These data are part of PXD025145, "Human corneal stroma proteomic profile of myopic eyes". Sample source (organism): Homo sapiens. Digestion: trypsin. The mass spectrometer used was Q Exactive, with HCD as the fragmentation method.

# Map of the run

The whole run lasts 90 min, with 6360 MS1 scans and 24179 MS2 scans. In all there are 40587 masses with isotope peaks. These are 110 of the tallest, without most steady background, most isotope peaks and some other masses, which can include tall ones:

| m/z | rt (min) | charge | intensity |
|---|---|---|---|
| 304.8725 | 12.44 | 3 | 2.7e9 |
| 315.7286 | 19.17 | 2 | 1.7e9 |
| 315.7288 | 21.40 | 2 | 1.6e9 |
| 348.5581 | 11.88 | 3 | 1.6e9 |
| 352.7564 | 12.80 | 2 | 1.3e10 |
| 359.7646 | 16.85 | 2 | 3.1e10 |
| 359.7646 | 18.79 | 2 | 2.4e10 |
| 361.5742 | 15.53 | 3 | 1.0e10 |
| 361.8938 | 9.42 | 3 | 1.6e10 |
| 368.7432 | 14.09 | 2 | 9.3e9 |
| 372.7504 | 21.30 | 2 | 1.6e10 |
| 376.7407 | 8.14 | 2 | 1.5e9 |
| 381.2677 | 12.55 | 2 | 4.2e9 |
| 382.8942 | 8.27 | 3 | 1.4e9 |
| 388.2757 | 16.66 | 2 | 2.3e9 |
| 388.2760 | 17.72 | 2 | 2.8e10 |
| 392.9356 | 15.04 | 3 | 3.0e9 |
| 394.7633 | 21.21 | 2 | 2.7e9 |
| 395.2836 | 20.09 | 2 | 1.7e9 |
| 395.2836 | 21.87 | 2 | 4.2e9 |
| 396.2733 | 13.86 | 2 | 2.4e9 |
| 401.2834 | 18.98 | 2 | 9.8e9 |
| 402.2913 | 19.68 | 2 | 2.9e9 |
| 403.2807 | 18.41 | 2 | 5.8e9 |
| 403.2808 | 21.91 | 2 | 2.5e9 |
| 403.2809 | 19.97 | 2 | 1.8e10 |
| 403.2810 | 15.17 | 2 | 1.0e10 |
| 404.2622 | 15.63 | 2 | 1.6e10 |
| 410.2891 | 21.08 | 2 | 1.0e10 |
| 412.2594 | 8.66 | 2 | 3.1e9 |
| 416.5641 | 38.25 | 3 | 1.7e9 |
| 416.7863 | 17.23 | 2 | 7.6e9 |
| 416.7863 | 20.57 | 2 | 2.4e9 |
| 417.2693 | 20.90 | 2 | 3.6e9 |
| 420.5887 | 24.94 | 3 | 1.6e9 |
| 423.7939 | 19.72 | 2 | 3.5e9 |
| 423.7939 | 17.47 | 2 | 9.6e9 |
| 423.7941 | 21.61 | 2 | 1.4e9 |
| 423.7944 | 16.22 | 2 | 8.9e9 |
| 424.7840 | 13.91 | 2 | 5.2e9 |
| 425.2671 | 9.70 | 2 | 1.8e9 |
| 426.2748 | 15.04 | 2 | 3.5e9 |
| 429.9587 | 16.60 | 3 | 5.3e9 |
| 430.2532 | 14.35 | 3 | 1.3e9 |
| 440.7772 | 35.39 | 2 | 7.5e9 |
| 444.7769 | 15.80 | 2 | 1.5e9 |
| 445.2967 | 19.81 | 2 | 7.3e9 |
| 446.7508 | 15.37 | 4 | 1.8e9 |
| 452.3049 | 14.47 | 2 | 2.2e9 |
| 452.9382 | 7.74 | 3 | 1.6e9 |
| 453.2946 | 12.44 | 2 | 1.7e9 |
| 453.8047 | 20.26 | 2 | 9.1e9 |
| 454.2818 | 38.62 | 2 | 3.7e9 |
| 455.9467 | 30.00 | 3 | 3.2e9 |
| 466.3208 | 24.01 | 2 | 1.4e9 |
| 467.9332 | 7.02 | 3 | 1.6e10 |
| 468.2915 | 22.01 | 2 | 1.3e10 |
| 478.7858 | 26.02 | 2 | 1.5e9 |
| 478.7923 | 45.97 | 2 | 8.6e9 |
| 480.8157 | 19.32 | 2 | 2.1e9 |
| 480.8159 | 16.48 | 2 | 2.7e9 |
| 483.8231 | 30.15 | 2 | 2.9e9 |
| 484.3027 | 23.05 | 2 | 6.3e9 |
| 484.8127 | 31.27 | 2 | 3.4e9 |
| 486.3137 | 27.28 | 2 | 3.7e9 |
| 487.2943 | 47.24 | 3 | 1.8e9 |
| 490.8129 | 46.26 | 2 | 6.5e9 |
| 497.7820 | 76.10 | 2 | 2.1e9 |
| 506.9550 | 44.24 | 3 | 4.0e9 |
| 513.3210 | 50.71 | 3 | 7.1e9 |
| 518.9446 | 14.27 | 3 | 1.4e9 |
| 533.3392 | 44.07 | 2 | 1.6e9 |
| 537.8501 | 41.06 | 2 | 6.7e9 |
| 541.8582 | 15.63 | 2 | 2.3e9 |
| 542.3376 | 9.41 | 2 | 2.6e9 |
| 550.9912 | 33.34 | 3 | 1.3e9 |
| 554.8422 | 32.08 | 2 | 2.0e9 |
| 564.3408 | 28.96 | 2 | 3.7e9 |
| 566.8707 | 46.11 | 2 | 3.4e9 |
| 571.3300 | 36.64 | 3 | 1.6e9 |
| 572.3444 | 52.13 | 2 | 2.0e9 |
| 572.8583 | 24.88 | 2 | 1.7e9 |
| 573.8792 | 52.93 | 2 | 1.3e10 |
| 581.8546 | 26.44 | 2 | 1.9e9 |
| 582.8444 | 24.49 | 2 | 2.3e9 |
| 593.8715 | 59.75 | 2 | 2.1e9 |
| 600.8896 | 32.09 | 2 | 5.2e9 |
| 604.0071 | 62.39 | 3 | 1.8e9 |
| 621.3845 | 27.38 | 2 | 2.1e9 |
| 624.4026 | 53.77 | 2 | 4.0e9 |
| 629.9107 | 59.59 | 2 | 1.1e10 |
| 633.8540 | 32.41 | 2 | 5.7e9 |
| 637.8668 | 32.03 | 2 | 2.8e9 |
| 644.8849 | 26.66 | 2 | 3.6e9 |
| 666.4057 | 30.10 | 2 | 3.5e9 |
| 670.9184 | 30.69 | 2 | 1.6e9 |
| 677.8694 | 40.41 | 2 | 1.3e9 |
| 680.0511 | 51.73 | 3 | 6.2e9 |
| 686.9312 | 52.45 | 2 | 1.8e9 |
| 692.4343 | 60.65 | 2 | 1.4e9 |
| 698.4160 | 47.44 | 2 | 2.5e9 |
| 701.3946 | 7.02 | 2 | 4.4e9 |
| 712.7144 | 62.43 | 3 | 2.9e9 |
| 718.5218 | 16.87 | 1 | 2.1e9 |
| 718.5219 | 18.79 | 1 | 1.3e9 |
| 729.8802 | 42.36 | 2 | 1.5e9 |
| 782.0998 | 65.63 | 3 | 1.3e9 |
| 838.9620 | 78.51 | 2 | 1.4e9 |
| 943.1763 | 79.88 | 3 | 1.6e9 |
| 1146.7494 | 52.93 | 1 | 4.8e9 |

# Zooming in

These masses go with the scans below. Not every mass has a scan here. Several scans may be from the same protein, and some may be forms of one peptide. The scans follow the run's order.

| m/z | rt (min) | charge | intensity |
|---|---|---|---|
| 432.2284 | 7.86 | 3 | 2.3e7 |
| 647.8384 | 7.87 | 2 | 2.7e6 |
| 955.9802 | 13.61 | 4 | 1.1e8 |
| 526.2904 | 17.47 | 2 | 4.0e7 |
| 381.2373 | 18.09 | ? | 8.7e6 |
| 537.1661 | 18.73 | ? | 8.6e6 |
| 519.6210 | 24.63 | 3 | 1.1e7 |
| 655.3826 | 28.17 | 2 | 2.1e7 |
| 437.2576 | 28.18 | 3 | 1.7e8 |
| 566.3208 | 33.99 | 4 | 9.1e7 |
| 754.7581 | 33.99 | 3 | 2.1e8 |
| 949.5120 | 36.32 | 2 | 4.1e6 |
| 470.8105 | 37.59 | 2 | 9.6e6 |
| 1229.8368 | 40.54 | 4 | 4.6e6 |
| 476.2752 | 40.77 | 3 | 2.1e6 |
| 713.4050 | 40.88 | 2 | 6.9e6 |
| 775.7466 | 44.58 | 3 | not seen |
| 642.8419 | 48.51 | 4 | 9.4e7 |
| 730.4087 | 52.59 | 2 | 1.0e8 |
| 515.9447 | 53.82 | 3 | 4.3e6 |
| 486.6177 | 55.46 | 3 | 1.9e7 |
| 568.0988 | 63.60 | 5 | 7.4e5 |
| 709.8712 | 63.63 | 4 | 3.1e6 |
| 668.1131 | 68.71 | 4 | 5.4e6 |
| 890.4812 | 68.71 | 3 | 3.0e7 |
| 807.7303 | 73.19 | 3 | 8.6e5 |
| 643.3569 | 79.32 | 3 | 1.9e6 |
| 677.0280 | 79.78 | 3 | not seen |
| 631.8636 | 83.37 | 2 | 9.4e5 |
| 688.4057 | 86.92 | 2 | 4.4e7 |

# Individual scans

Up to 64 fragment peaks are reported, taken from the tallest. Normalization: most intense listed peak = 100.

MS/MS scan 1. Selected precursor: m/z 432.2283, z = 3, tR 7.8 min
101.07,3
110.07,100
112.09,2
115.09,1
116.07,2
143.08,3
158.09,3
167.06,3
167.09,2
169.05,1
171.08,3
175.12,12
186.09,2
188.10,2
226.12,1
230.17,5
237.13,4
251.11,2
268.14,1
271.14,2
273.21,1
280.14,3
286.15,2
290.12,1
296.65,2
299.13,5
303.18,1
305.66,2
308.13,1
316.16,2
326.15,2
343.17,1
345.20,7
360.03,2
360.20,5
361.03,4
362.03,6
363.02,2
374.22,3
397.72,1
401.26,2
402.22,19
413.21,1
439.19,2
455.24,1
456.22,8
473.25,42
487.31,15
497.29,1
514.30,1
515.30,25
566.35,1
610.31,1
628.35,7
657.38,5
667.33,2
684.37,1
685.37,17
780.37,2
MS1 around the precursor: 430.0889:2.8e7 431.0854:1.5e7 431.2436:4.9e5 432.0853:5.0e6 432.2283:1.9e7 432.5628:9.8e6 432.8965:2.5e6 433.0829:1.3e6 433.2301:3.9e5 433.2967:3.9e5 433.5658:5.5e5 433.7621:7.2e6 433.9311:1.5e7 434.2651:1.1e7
Peaks accounted for: 110.07 = Imm-H, 473.25 = y4, 515.30 = b3, 402.22 = b2, 685.37 = b5, 487.31 = a3, 175.12 = y1, 456.22 = y4-NH3, 628.35 = b4, 345.20 = b1, 360.20 = y3, 657.38 = a5, 299.13 = P(+15.99)GQ internal, 230.17 = tag ion, 237.13 = y4++, 101.07 = Imm-Q, 143.08 = P(+15.99)G-CO internal, 171.08 = P(+15.99)G internal, 374.22 = a2, 158.09 = y1-NH3, 780.37 = y7, 186.09 = GQ internal, 667.33 = y6, 286.15 = y2-NH3, 112.09 = Imm-R-NH3, 305.66 = y5++, 251.11 = HP(+15.99) internal, 303.18 = y2, 497.29 = b3-H2O, 308.13 = P(+15.99)GH internal, 455.24 = y4-H2O, 343.17 = y3-NH3, 610.31 = y5
Plausible peptides: {"(+229.16)-DGLP(+15.99)GHP(+15.99)GQR": "90%"}
From: Collagen alpha-1(V) chain (COL5A1, P20908) (or a close relative)

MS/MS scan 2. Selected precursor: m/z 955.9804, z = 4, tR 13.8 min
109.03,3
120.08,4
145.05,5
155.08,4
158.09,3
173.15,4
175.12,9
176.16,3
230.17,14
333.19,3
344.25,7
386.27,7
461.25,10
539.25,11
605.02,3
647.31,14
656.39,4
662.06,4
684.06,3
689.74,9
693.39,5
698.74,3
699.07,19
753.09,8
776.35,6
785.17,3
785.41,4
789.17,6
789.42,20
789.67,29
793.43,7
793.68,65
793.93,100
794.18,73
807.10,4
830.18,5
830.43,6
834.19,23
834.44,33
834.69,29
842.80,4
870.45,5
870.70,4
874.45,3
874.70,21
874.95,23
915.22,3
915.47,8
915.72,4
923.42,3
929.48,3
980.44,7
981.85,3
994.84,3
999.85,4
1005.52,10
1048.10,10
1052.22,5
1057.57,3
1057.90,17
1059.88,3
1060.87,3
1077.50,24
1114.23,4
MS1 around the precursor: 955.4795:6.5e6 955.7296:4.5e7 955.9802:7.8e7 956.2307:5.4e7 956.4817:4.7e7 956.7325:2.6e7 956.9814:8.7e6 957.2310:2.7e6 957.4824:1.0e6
Peaks accounted for: no ion series assigned
Plausible peptides: no peptide assigned

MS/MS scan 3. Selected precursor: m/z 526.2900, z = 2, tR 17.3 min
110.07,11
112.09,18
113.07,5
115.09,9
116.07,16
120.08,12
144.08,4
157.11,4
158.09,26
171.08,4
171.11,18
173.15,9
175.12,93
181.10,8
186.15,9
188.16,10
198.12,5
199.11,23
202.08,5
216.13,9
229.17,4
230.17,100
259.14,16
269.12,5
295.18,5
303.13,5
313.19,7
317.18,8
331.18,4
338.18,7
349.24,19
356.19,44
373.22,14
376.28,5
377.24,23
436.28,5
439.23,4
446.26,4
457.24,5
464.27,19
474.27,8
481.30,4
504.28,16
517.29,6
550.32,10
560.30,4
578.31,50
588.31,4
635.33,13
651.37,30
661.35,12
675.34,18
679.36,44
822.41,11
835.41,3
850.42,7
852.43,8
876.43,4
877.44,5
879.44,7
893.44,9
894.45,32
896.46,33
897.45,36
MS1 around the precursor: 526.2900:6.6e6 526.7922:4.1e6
Peaks accounted for: 230.17 = tag ion, 175.12 = y1, 578.31 = b3, 679.36 = b4, 356.19 = y3-NH3, 651.37 = a4, 158.09 = y1-NH3, 377.24 = b1, 199.11 = TP internal, 349.24 = a1, 464.27 = b2, 675.34 = y6, 112.09 = Imm-R-NH3, 171.11 = TP-CO internal, 259.14 = y2-NH3, 373.22 = y3, 120.08 = Imm-F, 661.35 = b4-H2O, 550.32 = a3, 181.10 = TP-H2O internal, 474.27 = y4, 517.29 = prec-H2O++, 436.28 = a2, 202.08 = SN internal, 457.24 = y4-NH3, 303.13 = SNT internal, 560.30 = b3-H2O, 588.31 = y5, 157.11 = y1-H2O, 446.26 = b2-H2O
Plausible peptides: {"(+229.16)-FSNTPTR": "98%"}
From: Collagen alpha-3(VI) chain (COL6A3, P12111)

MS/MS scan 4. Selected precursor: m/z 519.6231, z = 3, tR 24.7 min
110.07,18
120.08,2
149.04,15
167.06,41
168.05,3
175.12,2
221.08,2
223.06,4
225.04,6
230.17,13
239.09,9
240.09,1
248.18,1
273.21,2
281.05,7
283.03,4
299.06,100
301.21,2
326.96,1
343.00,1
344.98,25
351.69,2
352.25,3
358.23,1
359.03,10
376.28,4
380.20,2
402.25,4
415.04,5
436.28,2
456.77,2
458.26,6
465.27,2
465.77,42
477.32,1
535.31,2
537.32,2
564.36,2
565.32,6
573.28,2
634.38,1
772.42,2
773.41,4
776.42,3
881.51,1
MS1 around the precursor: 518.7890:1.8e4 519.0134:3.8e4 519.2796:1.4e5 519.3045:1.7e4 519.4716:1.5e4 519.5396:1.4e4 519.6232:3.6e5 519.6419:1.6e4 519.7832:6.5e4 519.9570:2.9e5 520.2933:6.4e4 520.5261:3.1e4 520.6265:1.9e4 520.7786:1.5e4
Peaks accounted for: 110.07 = Imm-H, 230.17 = tag ion, 565.32 = b3, 402.25 = b2, 376.28 = y1, 564.36 = y3, 351.69 = b4++, 120.08 = Imm-F, 537.32 = a3, 380.20 = b5++, 273.21 = a1, 301.21 = b1, 477.32 = y2
Plausible peptides: {"(+229.16)-ATYHGSFSTK(+229.16)": "90%"}
From: Collagen alpha-3(VI) chain (COL6A3, P12111)

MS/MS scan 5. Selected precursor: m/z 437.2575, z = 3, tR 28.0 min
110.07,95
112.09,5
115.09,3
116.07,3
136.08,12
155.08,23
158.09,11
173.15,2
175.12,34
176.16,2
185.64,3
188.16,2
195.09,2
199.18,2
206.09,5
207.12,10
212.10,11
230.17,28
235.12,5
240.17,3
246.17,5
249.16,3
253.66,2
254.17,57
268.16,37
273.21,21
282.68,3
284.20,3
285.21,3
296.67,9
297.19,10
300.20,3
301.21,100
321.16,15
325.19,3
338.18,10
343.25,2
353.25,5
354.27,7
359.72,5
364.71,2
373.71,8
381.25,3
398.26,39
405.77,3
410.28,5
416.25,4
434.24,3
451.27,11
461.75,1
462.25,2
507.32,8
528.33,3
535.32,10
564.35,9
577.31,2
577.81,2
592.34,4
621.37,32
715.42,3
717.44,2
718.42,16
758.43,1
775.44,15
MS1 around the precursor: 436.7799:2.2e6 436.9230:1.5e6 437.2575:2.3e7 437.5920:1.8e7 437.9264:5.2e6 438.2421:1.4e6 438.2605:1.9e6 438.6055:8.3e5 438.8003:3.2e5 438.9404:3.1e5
Peaks accounted for: 301.21 = b1, 110.07 = Imm-H, 398.26 = b2, 268.16 = b3++, 175.12 = y1, 621.37 = y5, 230.17 = tag ion, 155.08 = GP internal, 273.21 = a1, 718.42 = y6, 775.44 = y7, 321.16 = y2-NH3, 136.08 = Imm-Y, 212.10 = GPG internal, 451.27 = y3, 158.09 = y1-NH3, 338.18 = y2, 535.32 = b3, 207.12 = PH-CO internal, 296.67 = b4++, 564.35 = y4, 373.71 = b6++, 507.32 = a3, 235.12 = PH internal, 359.72 = y6++, 112.09 = Imm-R-NH3, 592.34 = b4, 284.20 = GLI internal, 325.19 = GPGL internal, 381.25 = PGLI internal, 434.24 = y3-NH3, 282.68 = y4++, 364.71 = b6-H2O++, 195.09 = HG internal
Plausible peptides: {"(+229.16)-APHGPGLIYR": "99%"}
From: Alpha-2-HS-glycoprotein (AHSG, P02765)

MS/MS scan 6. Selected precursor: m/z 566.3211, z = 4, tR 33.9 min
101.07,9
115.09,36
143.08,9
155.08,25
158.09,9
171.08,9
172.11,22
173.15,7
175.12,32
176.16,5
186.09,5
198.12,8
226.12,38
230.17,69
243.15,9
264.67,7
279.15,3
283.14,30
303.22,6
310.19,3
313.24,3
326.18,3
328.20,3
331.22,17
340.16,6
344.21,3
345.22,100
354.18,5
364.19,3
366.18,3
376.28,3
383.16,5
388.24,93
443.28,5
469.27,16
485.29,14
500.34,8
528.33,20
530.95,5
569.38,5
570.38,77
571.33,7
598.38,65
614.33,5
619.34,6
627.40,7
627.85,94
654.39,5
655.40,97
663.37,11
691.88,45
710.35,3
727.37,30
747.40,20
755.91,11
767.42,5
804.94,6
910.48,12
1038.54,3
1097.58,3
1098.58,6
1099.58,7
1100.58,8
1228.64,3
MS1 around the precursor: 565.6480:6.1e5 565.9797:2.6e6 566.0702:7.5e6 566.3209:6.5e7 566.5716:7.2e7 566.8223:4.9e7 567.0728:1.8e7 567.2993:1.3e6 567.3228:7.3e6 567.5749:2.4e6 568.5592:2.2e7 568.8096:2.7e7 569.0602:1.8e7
Peaks accounted for: 345.22 = y3, 655.40 = b5, 627.85 = y10++, 388.24 = b2, 570.38 = a4, 230.17 = tag ion, 598.38 = b4, 691.88 = y12++, 226.12 = PQ internal, 175.12 = y1, 727.37 = y7, 283.14 = GPQ internal, 155.08 = GP internal, 528.33 = P(+15.99)GK(+229.16) internal, 747.40 = y13-NH3++, 331.22 = b1, 485.29 = b3, 755.91 = y13++, 663.37 = y11++, 171.08 = P(+15.99)G internal, 101.07 = Imm-Q, 143.08 = P(+15.99)G-CO internal, 158.09 = y1-NH3, 198.12 = PQ-CO internal, 571.33 = y9++, 627.40 = a5, 619.34 = y10-NH3++, 303.22 = a1, 340.16 = GPQG internal, 614.33 = y6, 354.18 = PQGA internal, 186.09 = QG internal, 383.16 = P(+15.99)GPD internal, 710.35 = y7-NH3, 328.20 = y3-NH3, 364.19 = y7++, 279.15 = y5++
Plausible peptides: {"(+229.16)-TGPIGPQGAP(+15.99)GK(+229.16)P(+15.99)GPDGLR": "90%"}
From: Collagen alpha-1(V) chain (COL5A1, P20908)

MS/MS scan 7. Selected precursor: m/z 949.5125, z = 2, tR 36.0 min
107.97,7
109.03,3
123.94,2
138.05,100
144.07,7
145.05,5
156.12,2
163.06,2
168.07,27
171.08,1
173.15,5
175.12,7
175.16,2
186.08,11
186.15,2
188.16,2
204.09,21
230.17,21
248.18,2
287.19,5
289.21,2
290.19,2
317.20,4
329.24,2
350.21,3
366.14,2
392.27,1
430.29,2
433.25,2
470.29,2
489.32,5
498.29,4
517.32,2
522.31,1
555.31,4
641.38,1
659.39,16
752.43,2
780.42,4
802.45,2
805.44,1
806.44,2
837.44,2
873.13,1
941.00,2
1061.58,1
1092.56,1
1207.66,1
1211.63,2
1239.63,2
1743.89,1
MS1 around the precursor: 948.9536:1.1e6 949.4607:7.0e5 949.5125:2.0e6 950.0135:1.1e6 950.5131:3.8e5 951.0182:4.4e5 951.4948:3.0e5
Peaks accounted for: 230.17 = tag ion, 659.39 = y4, 489.32 = y2, 287.19 = b1, 555.31 = b4, 780.42 = b6, 498.29 = b3, 837.44 = b7, 1239.63 = b11, 470.29 = a3, 941.00 = prec-NH3++, 752.43 = a6, 1211.63 = a11, 641.38 = y4-H2O, 1092.56 = b10, 1061.58 = y8
Plausible peptides: {"(+229.16)-GPNGPQGPTGFP(+15.99)GP(+15.99)K(+229.16)": "75%"}
From: Collagen alpha-1(V) chain (COL5A1, P20908), if the peptide is right

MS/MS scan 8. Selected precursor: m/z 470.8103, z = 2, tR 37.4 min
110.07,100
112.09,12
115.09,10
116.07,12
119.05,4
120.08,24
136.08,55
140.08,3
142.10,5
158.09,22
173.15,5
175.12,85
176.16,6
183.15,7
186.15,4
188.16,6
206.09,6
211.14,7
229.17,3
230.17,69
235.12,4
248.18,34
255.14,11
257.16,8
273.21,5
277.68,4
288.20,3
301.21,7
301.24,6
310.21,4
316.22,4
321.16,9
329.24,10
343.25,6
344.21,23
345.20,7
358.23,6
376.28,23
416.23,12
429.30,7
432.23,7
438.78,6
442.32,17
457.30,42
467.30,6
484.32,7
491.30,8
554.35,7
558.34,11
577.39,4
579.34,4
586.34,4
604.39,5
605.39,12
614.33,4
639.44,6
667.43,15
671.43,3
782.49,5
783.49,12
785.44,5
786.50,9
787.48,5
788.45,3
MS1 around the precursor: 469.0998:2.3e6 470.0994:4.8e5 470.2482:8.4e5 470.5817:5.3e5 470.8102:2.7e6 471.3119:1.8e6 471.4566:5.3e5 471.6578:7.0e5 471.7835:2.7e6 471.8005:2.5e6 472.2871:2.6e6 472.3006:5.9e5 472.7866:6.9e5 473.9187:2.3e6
Peaks accounted for: 175.12 = y1, 230.17 = tag ion, 457.30 = b3, 344.21 = b2, 158.09 = y1-NH3, 112.09 = Imm-R-NH3, 429.30 = a3, 484.32 = y4, 554.35 = b4, 467.30 = y4-NH3, 310.21 = IPV internal, 316.22 = a2, 288.20 = y2
Plausible peptides: {"(+229.16)-GGIPVLR": "70%"}
From: F-box only protein 10 (FBXO10, Q9UK96), if the peptide is right

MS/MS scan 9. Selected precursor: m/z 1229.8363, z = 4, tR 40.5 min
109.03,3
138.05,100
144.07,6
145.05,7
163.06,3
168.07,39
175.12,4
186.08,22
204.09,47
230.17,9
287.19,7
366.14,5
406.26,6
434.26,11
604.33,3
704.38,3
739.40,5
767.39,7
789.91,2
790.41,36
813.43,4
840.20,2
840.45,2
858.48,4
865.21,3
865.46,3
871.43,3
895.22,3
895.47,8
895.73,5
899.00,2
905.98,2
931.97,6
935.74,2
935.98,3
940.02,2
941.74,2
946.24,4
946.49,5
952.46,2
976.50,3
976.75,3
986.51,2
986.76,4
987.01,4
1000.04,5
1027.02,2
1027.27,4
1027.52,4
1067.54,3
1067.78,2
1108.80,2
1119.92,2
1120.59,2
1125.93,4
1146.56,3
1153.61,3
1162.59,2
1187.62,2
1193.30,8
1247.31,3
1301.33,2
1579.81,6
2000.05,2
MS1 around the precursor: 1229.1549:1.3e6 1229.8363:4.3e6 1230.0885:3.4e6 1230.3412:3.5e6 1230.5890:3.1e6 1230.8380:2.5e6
Peaks accounted for: 138.05 = ox HexNAc fragment, 204.09 = ox HexNAc, 168.07 = ox HexNAc-2H2O, 186.08 = ox HexNAc-H2O, 434.26 = b2, 230.17 = tag ion, 1193.30 = Y1+++, 895.47 = Y1++++ M+1, 287.19 = b1, 144.07 = ox HexNAc fragment, 406.26 = a2, 1579.81 = b13, 895.73 = Y1++++ M+2, 366.14 = ox HexHexNAc, 1027.52 = y16++ M+1, 987.01 = Y3++++ M+2, 175.12 = y1, 986.76 = Y3++++ M+1, 1067.54 = Y5++++, 895.22 = Y1++++, 1153.61 = y19-H2O++, 1027.02 = y16++, 1162.59 = y19++, 1067.78 = Y5++++ M+1, 986.51 = Y3++++
Plausible peptides: {"(+229.16)-GFTN(+1540.53)LSTTLSAQELVRM(+15.99)LNELFARFDR via the M+1 peak": "90%"}
From: Adenylate cyclase type 8 (ADCY8, P40145)

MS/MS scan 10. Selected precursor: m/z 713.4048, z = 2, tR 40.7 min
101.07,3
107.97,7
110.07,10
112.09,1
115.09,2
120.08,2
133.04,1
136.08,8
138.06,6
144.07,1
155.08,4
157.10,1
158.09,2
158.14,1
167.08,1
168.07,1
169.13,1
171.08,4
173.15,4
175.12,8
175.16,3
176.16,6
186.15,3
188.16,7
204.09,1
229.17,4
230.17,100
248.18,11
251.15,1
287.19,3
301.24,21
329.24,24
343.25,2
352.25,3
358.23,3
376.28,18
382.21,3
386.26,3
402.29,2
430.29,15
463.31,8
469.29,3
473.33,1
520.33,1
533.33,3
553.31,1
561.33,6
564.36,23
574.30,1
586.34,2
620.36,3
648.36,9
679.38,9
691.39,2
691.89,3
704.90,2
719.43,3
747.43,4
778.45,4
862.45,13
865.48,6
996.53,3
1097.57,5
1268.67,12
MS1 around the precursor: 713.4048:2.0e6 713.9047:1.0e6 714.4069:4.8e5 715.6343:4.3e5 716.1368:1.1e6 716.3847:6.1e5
Peaks accounted for: 230.17 = tag ion, 329.24 = b1, 564.36 = y3, 301.24 = a1, 376.28 = y1, 430.29 = b2, 862.45 = b6, 679.38 = y4, 648.36 = b4, 463.31 = y2, 561.33 = b3, 865.48 = y6, 1097.57 = y8, 778.45 = y5, 747.43 = b5, 996.53 = y7, 719.43 = a5, 533.33 = a3, 620.36 = a4, 402.29 = a2
Plausible peptides: {"(+229.16)-VTMSVDTSK(+229.16)": "99%"}
From: Immunoglobulin heavy variable 4-28 (IGHV4-28, A0A0C4DH34)

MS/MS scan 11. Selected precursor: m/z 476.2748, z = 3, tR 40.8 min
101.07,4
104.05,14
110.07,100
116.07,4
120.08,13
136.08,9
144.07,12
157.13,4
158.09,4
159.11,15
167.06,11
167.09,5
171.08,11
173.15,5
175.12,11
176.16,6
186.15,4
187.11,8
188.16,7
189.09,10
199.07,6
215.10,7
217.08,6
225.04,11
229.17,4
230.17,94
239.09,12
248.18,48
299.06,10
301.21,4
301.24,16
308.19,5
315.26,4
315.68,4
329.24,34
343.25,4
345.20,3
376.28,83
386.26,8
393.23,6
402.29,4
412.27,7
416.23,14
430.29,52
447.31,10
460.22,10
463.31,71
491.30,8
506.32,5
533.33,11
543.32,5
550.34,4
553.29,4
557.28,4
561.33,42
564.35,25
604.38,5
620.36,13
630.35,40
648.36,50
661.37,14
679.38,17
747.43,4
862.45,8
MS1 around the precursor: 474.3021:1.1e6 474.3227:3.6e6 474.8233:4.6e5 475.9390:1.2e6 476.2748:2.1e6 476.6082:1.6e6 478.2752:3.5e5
Peaks accounted for: 230.17 = tag ion, 376.28 = y1, 463.31 = y2, 430.29 = b2, 648.36 = b4, 561.33 = b3, 630.35 = b4-H2O, 329.24 = b1, 564.35 = y3, 679.38 = y4, 301.24 = a1, 159.11 = SV-CO internal, 661.37 = y4-H2O, 104.05 = Imm-M, 620.36 = a4, 533.33 = a3, 171.08 = TS-H2O internal, 189.09 = TS internal, 862.45 = b6, 187.11 = SV internal, 215.10 = VD internal, 412.27 = b2-H2O, 217.08 = DT internal, 199.07 = DT-H2O internal, 543.32 = b3-H2O, 747.43 = b5, 402.29 = a2
Plausible peptides: {"(+229.16)-VTMSVDTSK(+229.16) via the M+1 peak": "99%"}
From: Immunoglobulin heavy variable 4-28 (IGHV4-28, A0A0C4DH34)

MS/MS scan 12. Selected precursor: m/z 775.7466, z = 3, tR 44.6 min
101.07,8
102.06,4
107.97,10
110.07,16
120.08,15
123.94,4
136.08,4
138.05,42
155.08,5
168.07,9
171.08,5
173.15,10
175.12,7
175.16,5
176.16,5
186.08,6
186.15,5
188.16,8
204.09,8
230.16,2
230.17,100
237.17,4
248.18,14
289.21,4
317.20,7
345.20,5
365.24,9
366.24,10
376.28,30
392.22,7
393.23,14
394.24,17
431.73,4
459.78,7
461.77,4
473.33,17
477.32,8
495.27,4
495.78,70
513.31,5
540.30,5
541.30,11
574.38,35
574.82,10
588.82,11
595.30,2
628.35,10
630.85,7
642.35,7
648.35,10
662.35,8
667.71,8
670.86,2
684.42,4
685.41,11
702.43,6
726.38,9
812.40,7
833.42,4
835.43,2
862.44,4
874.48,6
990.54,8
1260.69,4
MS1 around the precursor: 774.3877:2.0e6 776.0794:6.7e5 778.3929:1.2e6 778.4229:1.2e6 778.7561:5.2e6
Peaks accounted for: 230.17 = tag ion, 495.78 = b4++, 574.38 = y3, 376.28 = y1, 120.08 = Imm-F, 685.41 = y4-NH3, 588.82 = b5++, 726.38 = b7++, 662.35 = b6++, 101.07 = Imm-Q, 477.32 = y2, 990.54 = b4, 812.40 = b9++, 702.43 = y4, 874.48 = y6, 684.42 = y4-H2O, 230.16 = y2-H2O++
Plausible peptides: {"(+229.16)-K(+229.16)QC(+57.02)DWFQGDQPTK(+229.16)": "99%"}
From: Collagen alpha-3(VI) chain (COL6A3, P12111)

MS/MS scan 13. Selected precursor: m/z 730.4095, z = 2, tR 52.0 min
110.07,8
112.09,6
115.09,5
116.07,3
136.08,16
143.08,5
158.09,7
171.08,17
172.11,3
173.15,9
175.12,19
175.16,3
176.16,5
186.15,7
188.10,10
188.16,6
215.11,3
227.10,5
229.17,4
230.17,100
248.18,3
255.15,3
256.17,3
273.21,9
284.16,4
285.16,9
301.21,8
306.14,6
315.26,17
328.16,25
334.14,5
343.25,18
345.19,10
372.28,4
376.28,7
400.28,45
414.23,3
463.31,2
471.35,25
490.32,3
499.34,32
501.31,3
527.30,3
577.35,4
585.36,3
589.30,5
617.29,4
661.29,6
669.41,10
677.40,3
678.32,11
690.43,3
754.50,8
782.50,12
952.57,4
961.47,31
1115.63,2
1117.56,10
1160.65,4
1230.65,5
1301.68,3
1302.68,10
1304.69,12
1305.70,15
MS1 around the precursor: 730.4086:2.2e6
Peaks accounted for: 230.17 = tag ion, 400.28 = b2, 499.34 = b3, 961.47 = y9, 471.35 = a3, 328.16 = y3-NH3, 175.12 = y1, 343.25 = b1, 315.26 = a1, 171.08 = P(+15.99)G internal, 136.08 = Imm-Y, 782.50 = b6, 678.32 = y6, 1117.56 = y11, 669.41 = b5, 345.19 = y3, 754.50 = a6, 158.09 = y1-NH3, 661.29 = y6-NH3, 112.09 = Imm-R-NH3, 334.14 = P(+15.99)GY internal, 143.08 = P(+15.99)G-CO internal, 952.57 = b8, 617.29 = P(+15.99)GLP(+15.99)GY internal, 372.28 = a2, 284.16 = P(+15.99)GL internal, 215.11 = y2-NH3, 1115.63 = b9
Plausible peptides: {"(+229.16)-LGVP(+15.99)GLP(+15.99)GYP(+15.99)GR": "75%"}
From: Collagen alpha-1(V) chain (COL5A1, P20908) (or a close relative), if the peptide is right

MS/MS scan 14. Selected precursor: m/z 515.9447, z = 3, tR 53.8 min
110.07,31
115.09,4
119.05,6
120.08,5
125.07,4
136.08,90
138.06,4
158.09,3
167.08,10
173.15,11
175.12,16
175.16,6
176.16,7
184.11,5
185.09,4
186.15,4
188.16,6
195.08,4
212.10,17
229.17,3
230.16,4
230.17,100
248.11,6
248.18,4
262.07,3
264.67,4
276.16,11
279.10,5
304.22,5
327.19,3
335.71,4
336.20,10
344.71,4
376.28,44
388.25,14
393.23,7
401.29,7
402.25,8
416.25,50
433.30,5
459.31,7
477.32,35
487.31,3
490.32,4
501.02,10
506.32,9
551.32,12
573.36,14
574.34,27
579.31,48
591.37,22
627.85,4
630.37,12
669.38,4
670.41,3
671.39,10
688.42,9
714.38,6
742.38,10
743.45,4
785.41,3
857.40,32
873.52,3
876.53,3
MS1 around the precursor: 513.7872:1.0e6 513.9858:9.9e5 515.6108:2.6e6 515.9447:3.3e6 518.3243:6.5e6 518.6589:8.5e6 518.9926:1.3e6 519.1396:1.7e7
Peaks accounted for: 230.17 = tag ion, 136.08 = Imm-Y, 416.25 = b1, 579.31 = b2, 376.28 = y1, 477.32 = y2, 857.40 = b4, 574.34 = y3-NH3, 591.37 = y3, 212.10 = PN internal, 388.25 = a1, 573.36 = y3-H2O, 551.32 = a2, 742.38 = b3, 671.39 = y4-NH3, 336.20 = y4-NH3++, 688.42 = y4, 459.31 = y2-H2O, 714.38 = a3, 279.10 = YD internal, 184.11 = PN-CO internal, 344.71 = y4++, 335.71 = y4-H2O++, 230.16 = y2-H2O++, 670.41 = y4-H2O
Plausible peptides: {"(+229.16)-WYYDPNTK(+229.16) via the M+1 peak": "99%"}
From: Collagen alpha-3(VI) chain (COL6A3, P12111)

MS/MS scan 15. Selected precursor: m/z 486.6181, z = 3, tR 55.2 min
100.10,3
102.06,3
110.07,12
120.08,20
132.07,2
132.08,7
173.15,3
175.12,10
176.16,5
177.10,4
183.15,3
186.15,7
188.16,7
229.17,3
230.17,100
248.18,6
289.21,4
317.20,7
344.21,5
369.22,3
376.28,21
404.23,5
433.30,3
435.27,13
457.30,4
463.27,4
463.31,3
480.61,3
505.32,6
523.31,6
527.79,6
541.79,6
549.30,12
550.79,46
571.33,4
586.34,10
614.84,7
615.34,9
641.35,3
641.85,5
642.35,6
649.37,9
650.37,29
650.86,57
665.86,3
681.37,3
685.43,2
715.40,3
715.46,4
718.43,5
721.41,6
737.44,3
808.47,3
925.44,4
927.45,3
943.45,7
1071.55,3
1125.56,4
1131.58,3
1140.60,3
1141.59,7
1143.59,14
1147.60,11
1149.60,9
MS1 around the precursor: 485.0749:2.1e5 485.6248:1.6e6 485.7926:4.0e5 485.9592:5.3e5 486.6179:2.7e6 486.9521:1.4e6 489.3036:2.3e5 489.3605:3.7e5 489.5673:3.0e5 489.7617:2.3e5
Peaks accounted for: 230.17 = tag ion, 650.37 = b4, 376.28 = y1, 120.08 = Imm-F, 317.20 = b1, 523.31 = a3, 721.41 = b5, 404.23 = b2, 571.33 = y8++, 289.21 = a1, 480.61 = prec-H2O+++, 737.44 = y4, 369.22 = y4++, 808.47 = y5
Plausible peptides: {"(+229.16)-SSFVAPLEK(+229.16) plus a sodium ion in place of a proton (+21.982 Da), site not determined": "90%"}
From: Pigment epithelium-derived factor (SERPINF1, P36955)

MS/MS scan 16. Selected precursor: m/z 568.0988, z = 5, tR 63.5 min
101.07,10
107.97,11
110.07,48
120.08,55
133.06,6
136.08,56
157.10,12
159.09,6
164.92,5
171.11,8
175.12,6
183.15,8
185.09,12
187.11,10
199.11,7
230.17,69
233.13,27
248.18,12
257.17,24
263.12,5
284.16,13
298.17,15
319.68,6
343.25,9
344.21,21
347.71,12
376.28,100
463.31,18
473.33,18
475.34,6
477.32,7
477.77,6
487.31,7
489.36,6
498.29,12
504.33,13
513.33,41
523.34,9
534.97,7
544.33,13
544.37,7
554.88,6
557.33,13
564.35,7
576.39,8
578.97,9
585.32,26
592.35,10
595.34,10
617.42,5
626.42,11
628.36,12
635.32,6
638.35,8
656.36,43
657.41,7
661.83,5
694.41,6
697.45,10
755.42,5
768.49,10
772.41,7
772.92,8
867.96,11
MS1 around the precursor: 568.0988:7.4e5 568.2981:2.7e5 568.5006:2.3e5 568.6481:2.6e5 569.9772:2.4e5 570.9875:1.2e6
Peaks accounted for: 376.28 = y1, 230.17 = tag ion, 136.08 = Imm-Y, 120.08 = Imm-F, 110.07 = Imm-H, 656.36 = b6, 513.33 = y2, 585.32 = b5, 257.17 = y2++, 344.21 = b2, 284.16 = VSP internal, 557.33 = a5, 185.09 = SP internal, 157.10 = SP-CO internal, 498.29 = b4, 628.36 = a6, 867.96 = y14++, 626.42 = y3, 768.49 = y5, 697.45 = y4, 187.11 = VS internal, 578.97 = y14+++, 638.35 = y10++, 171.11 = AV internal, 199.11 = PT internal, 755.42 = b7
Plausible peptides: {"(+229.16)-GGPGSAVSPYPTFNPSSDVAALHK(+229.16) + a sodium ion in place of a proton (+21.982 Da) (site open)": "90%"}
From: Annexin A1 (ANXA1, P04083)

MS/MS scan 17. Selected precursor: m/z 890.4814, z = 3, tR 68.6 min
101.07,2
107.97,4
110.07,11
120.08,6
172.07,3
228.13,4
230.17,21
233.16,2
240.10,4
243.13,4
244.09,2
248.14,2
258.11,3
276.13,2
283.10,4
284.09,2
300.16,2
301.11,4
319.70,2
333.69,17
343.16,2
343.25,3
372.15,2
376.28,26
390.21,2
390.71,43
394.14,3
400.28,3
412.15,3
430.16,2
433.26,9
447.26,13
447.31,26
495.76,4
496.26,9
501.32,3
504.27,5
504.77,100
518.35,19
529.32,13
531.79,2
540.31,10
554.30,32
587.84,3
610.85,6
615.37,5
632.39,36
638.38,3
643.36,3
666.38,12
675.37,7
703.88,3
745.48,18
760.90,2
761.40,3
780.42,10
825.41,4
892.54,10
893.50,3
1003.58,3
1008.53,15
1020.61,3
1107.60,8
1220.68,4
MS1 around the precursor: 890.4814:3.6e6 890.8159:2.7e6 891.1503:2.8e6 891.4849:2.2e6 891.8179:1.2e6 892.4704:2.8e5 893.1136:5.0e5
Peaks accounted for: 504.77 = b7++, 390.71 = b5++, 632.39 = y4, 554.30 = b8++, 376.28 = y1, 447.31 = y2, 230.17 = tag ion, 518.35 = y3, 745.48 = y5, 333.69 = b4++, 1008.53 = b7, 447.26 = b6++, 529.32 = b3, 666.38 = b4, 110.07 = Imm-H, 780.42 = b5, 892.54 = y6, 496.26 = b7-NH3++, 1107.60 = b8, 675.37 = b10++, 120.08 = Imm-F, 610.85 = b9++, 615.37 = y4-NH3, 825.41 = b13++, 283.10 = EGN-H2O internal, 1220.68 = b9, 301.11 = EGN internal, 495.76 = b7-H2O++, 243.13 = LE internal, 228.13 = NI internal, 240.10 = EQ-H2O internal, 638.38 = a4, 893.50 = b6, 172.07 = GN internal, 258.11 = EQ internal, 1020.61 = y7, 343.25 = b1, 501.32 = a3, 703.88 = b11++, 761.40 = b12++ M+1, 400.28 = b2, 1003.58 = y7-NH3, 343.16 = NID internal, 244.09 = NE internal, 300.16 = LEG internal, 430.16 = EGNE internal, 248.14 = QF-CO internal, 276.13 = QF internal, 372.15 = NEQ internal, 101.07 = Imm-Q, 760.90 = b12++
Plausible peptides: {"(+229.16)-LGEHNIDVLEGNEQFINAAK(+229.16)": "99%"}
From: Trypsin (P00761, Sus scrofa), a common contaminant

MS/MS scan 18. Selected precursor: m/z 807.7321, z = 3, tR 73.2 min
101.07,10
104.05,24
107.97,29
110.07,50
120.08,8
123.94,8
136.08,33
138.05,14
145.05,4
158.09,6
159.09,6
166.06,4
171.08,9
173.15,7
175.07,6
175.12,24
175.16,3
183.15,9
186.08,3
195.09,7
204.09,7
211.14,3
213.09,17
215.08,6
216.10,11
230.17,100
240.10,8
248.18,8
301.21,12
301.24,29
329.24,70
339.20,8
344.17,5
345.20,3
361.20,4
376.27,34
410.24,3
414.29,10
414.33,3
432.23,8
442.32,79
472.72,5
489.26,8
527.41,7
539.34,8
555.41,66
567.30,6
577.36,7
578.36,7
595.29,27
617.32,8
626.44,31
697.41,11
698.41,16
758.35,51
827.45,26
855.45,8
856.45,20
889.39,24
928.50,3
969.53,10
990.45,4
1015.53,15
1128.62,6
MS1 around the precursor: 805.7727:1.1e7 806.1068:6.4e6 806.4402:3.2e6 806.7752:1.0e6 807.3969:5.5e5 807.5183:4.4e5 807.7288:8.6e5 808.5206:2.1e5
Peaks accounted for: 230.17 = tag ion, 758.35 = b4, 136.08 = Imm-Y, 595.29 = b3, 827.45 = y6, 175.12 = y1, 104.05 = Imm-M, 889.39 = b5, 1015.53 = y8, 101.07 = Imm-Q, 489.26 = y3, 339.20 = PLQ internal, 617.32 = y4, 432.23 = b2, 1128.62 = y9, 158.09 = y1-NH3, 159.09 = Imm-W, 567.30 = a3, 344.17 = y2-NH3, 361.20 = y2, 990.45 = b6, 928.50 = y7, 345.20 = b1
Plausible peptides: {"(+229.16)-DSYYMTSSQLSTPLQQWR via the M+1 peak": "99%"}
From: Immunoglobulin delta heavy chain (P0DOX3) (or a close relative)

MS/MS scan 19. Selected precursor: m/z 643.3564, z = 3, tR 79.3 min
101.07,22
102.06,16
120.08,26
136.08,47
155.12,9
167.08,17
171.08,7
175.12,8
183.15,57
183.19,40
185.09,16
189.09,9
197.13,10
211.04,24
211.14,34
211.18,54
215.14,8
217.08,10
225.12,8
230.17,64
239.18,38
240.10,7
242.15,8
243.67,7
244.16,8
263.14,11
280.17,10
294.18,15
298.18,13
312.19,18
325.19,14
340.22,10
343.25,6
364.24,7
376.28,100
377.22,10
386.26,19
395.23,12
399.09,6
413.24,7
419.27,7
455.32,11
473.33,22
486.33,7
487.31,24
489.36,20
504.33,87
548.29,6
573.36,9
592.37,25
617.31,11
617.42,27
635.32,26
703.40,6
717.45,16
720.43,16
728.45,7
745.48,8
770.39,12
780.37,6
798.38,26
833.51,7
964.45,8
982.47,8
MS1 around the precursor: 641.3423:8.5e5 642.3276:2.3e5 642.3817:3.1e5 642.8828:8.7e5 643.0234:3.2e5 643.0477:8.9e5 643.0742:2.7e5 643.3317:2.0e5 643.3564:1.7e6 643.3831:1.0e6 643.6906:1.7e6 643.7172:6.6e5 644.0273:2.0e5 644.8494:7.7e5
Peaks accounted for: 376.28 = y1, 230.17 = tag ion, 136.08 = Imm-Y, 798.38 = b6, 635.32 = b5, 592.37 = y3, 101.07 = Imm-Q, 489.36 = y2, 720.43 = y4, 298.18 = PSL internal, 770.39 = a6, 617.31 = b5-H2O, 280.17 = PSL-H2O internal, 964.45 = b8-H2O, 982.47 = b8, 833.51 = y5, 703.40 = y4-NH3, 548.29 = b4, 780.37 = b6-H2O
Plausible peptides: {"(+229.16)-SSGSSYPSLLQCLK(+229.16)": "99%"}
From: Trypsin (P00761, Sus scrofa), a common contaminant

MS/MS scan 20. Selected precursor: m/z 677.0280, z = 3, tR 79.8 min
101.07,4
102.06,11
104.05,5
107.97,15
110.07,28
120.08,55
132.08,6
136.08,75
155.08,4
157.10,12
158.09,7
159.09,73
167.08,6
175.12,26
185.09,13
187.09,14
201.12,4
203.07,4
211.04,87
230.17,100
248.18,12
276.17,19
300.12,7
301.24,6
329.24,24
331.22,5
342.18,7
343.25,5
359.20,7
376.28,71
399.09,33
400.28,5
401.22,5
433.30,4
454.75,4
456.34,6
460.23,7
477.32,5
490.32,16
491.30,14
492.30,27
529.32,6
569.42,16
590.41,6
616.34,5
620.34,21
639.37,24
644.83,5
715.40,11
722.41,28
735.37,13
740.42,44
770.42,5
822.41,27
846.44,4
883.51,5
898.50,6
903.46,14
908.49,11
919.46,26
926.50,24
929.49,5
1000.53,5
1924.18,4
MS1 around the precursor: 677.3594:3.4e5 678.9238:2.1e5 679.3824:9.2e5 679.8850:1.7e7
Peaks accounted for: 230.17 = tag ion, 136.08 = Imm-Y, 159.09 = Imm-W, 376.28 = y1, 120.08 = Imm-F, 740.42 = b4, 722.41 = b4-H2O, 492.30 = b2, 822.41 = y5, 919.46 = y6, 639.37 = b3, 926.50 = b5, 329.24 = b1, 620.34 = y3, 491.30 = y2, 185.09 = PS internal, 735.37 = y4, 157.10 = PS-CO internal, 102.06 = Imm-E, 908.49 = b5-H2O, 460.23 = y6++, 300.12 = PSD internal, 301.24 = a1, 898.50 = a5, 167.08 = PS-H2O internal, 401.22 = TWL internal, 203.07 = SD internal
Plausible peptides: {"(+229.16)-VYFTWLAPSDEDK(+229.16)": "99%"}
From: Beta-1,3-glucosyltransferase (B3GLCT, Q6Y288)

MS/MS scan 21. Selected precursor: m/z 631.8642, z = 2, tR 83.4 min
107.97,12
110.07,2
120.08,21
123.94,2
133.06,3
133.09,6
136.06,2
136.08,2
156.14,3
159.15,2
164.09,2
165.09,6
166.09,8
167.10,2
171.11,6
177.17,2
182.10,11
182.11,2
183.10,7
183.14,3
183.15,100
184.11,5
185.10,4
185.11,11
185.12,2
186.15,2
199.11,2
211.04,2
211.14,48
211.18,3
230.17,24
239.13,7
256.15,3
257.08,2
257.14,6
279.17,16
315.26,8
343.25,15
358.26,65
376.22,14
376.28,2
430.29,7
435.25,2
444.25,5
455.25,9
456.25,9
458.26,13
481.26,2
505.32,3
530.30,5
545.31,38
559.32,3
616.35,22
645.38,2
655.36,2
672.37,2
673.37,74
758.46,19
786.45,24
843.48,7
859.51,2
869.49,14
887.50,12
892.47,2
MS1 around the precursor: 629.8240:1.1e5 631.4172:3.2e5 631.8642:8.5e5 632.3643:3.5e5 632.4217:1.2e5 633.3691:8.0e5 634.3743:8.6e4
Peaks accounted for: 673.37 = b5, 545.31 = b3, 786.45 = b6, 230.17 = tag ion, 616.35 = b4, 120.08 = Imm-F, 758.46 = a6, 279.17 = y2, 343.25 = b1, 869.49 = b7-H2O, 376.22 = y3, 887.50 = b7, 315.26 = a1, 166.09 = y1, 430.29 = b2, 645.38 = a5, 859.51 = a7, 655.36 = b5-H2O
Plausible peptides: {"(+229.16)-LSDAGITPLF": "99%"}
From: Collagen alpha-3(VI) chain (COL6A3, P12111)

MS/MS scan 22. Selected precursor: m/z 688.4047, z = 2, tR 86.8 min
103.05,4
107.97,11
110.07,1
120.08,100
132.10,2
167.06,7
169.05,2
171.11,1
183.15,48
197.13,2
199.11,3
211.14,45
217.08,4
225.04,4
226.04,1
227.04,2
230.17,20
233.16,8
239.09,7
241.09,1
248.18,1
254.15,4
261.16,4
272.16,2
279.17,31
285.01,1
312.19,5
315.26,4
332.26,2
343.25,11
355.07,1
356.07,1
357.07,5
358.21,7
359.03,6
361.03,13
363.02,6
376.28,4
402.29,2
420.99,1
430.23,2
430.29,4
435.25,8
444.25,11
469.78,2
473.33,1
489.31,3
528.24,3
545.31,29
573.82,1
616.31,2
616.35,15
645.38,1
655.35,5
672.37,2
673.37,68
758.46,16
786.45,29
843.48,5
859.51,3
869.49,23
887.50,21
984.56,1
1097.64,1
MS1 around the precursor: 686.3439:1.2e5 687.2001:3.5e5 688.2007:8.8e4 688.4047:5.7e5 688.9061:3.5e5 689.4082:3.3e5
Compared with scan 21, this peptide measures about 113.08 Da heavier. The peaks in common include scan 21's b1, b2, b3, b4, b5, b6 and b7. Shifted by that mass: that scan's y1 to 279.17 (y2 here), y3 to 489.31 (y4 here).
Peaks accounted for: 120.08 = Imm-F, 673.37 = b5, 183.15 = PL-CO internal, 211.14 = PL internal, 279.17 = y2, 545.31 = b3, 786.45 = b6, 869.49 = b7-H2O, 887.50 = b7, 230.17 = tag ion, 758.46 = a6, 616.35 = b4, 343.25 = b1, 358.21 = PLF internal, 312.19 = ITP internal, 254.15 = GIT-H2O internal, 261.16 = y2-H2O, 430.29 = b2, 315.26 = a1, 489.31 = y4, 199.11 = TP internal, 859.51 = a7, 132.10 = y1, 402.29 = a2, 272.16 = GIT internal, 171.11 = GI internal, 1097.64 = b9, 984.56 = b8, 645.38 = a5
Plausible peptides: {"(+229.16)-LSDAGITPLFL": "99%"}
From: Collagen alpha-3(VI) chain (COL6A3, P12111)

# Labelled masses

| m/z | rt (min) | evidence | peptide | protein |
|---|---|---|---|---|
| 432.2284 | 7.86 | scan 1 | (+229.16)-DGLP(+15.99)GHP(+15.99)GQR | COL5A1 (or a close relative) |
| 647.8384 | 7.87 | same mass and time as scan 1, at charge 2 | (+229.16)-DGLP(+15.99)GHP(+15.99)GQR | COL5A1 (or a close relative) |
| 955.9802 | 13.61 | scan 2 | unknown | - |
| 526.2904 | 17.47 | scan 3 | (+229.16)-FSNTPTR | COL6A3 |
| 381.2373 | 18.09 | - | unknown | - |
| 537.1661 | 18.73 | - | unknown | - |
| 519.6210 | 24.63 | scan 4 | (+229.16)-ATYHGSFSTK(+229.16) | COL6A3 |
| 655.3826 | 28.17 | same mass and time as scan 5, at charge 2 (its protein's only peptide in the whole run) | (+229.16)-APHGPGLIYR | AHSG (rests on one peptide) |
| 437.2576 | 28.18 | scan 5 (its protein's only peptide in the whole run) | (+229.16)-APHGPGLIYR | AHSG (rests on one peptide) |
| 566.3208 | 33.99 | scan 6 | (+229.16)-TGPIGPQGAP(+15.99)GK(+229.16)P(+15.99)GPDGLR | COL5A1 |
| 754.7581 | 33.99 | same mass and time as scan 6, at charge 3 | (+229.16)-TGPIGPQGAP(+15.99)GK(+229.16)P(+15.99)GPDGLR | COL5A1 |
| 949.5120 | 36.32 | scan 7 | (+229.16)-GPNGPQGPTGFP(+15.99)GP(+15.99)K(+229.16) (uncertain) | COL5A1, if the peptide is right |
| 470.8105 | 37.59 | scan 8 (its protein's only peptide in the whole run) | (+229.16)-GGIPVLR (uncertain) | FBXO10, if the peptide is right (rests on one peptide) |
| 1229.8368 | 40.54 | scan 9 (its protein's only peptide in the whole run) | (+229.16)-GFTN(+1540.53)LSTTLSAQELVRM(+15.99)LNELFARFDR via the M+1 peak | ADCY8 (rests on one peptide) |
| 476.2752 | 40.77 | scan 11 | (+229.16)-VTMSVDTSK(+229.16) via the M+1 peak | IGHV4-28 |
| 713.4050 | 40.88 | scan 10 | (+229.16)-VTMSVDTSK(+229.16) | IGHV4-28 |
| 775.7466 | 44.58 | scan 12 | (+229.16)-K(+229.16)QC(+57.02)DWFQGDQPTK(+229.16) | COL6A3 |
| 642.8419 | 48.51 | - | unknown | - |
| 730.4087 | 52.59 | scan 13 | (+229.16)-LGVP(+15.99)GLP(+15.99)GYP(+15.99)GR (uncertain) | COL5A1 (or a close relative), if the peptide is right |
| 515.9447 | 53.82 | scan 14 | (+229.16)-WYYDPNTK(+229.16) via the M+1 peak | COL6A3 |
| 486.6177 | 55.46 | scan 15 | (+229.16)-SSFVAPLEK(+229.16) plus a sodium ion in place of a proton (+21.982 Da), site not determined | SERPINF1 |
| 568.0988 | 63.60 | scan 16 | (+229.16)-GGPGSAVSPYPTFNPSSDVAALHK(+229.16) with a sodium ion in place of a proton (+21.982 Da) (unlocalised) | ANXA1 |
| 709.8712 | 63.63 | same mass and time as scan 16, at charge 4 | (+229.16)-GGPGSAVSPYPTFNPSSDVAALHK(+229.16) + a sodium ion in place of a proton (+21.982 Da) (site open) | ANXA1 |
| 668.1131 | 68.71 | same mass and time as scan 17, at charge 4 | (+229.16)-LGEHNIDVLEGNEQFINAAK(+229.16) | Trypsin (P00761) of Sus scrofa, a contaminant |
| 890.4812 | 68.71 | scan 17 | (+229.16)-LGEHNIDVLEGNEQFINAAK(+229.16) | Trypsin (P00761) of Sus scrofa, a contaminant |
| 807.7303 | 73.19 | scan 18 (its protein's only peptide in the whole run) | (+229.16)-DSYYMTSSQLSTPLQQWR via the M+1 peak | Immunoglobulin delta heavy chain (P0DOX3) (or a close relative) (rests on one peptide) |
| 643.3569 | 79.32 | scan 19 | (+229.16)-SSGSSYPSLLQCLK(+229.16) | Trypsin (P00761) of Sus scrofa, a contaminant |
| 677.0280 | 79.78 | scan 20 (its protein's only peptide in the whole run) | (+229.16)-VYFTWLAPSDEDK(+229.16) | B3GLCT (rests on one peptide) |
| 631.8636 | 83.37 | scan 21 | (+229.16)-LSDAGITPLF | COL6A3 |
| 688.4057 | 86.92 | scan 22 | (+229.16)-LSDAGITPLFL | COL6A3 |

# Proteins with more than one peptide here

- Scans 1 and 6: 2 peptides of Collagen alpha-1(V) chain (COL5A1, P20908). These scans cover residues 972-981 and 1422-1440 of its 1838 residues. 1 of the peptides could also come from a close relative. Scans 7 and 13 may belong here too.
- Scans 3, 4, 12, 14, 21 and 22: 6 peptides of Collagen alpha-3(VI) chain (COL6A3, P12111). These scans cover residues 2515-2521, 2533-2543, 2834-2846, 3068-3077 and 3128-3135 of its 3177 residues.
- Scans 17 and 19: 2 peptides of Trypsin (P00761, Sus scrofa), a common contaminant. These scans cover residues 58-77 and 134-147 of its 231 residues.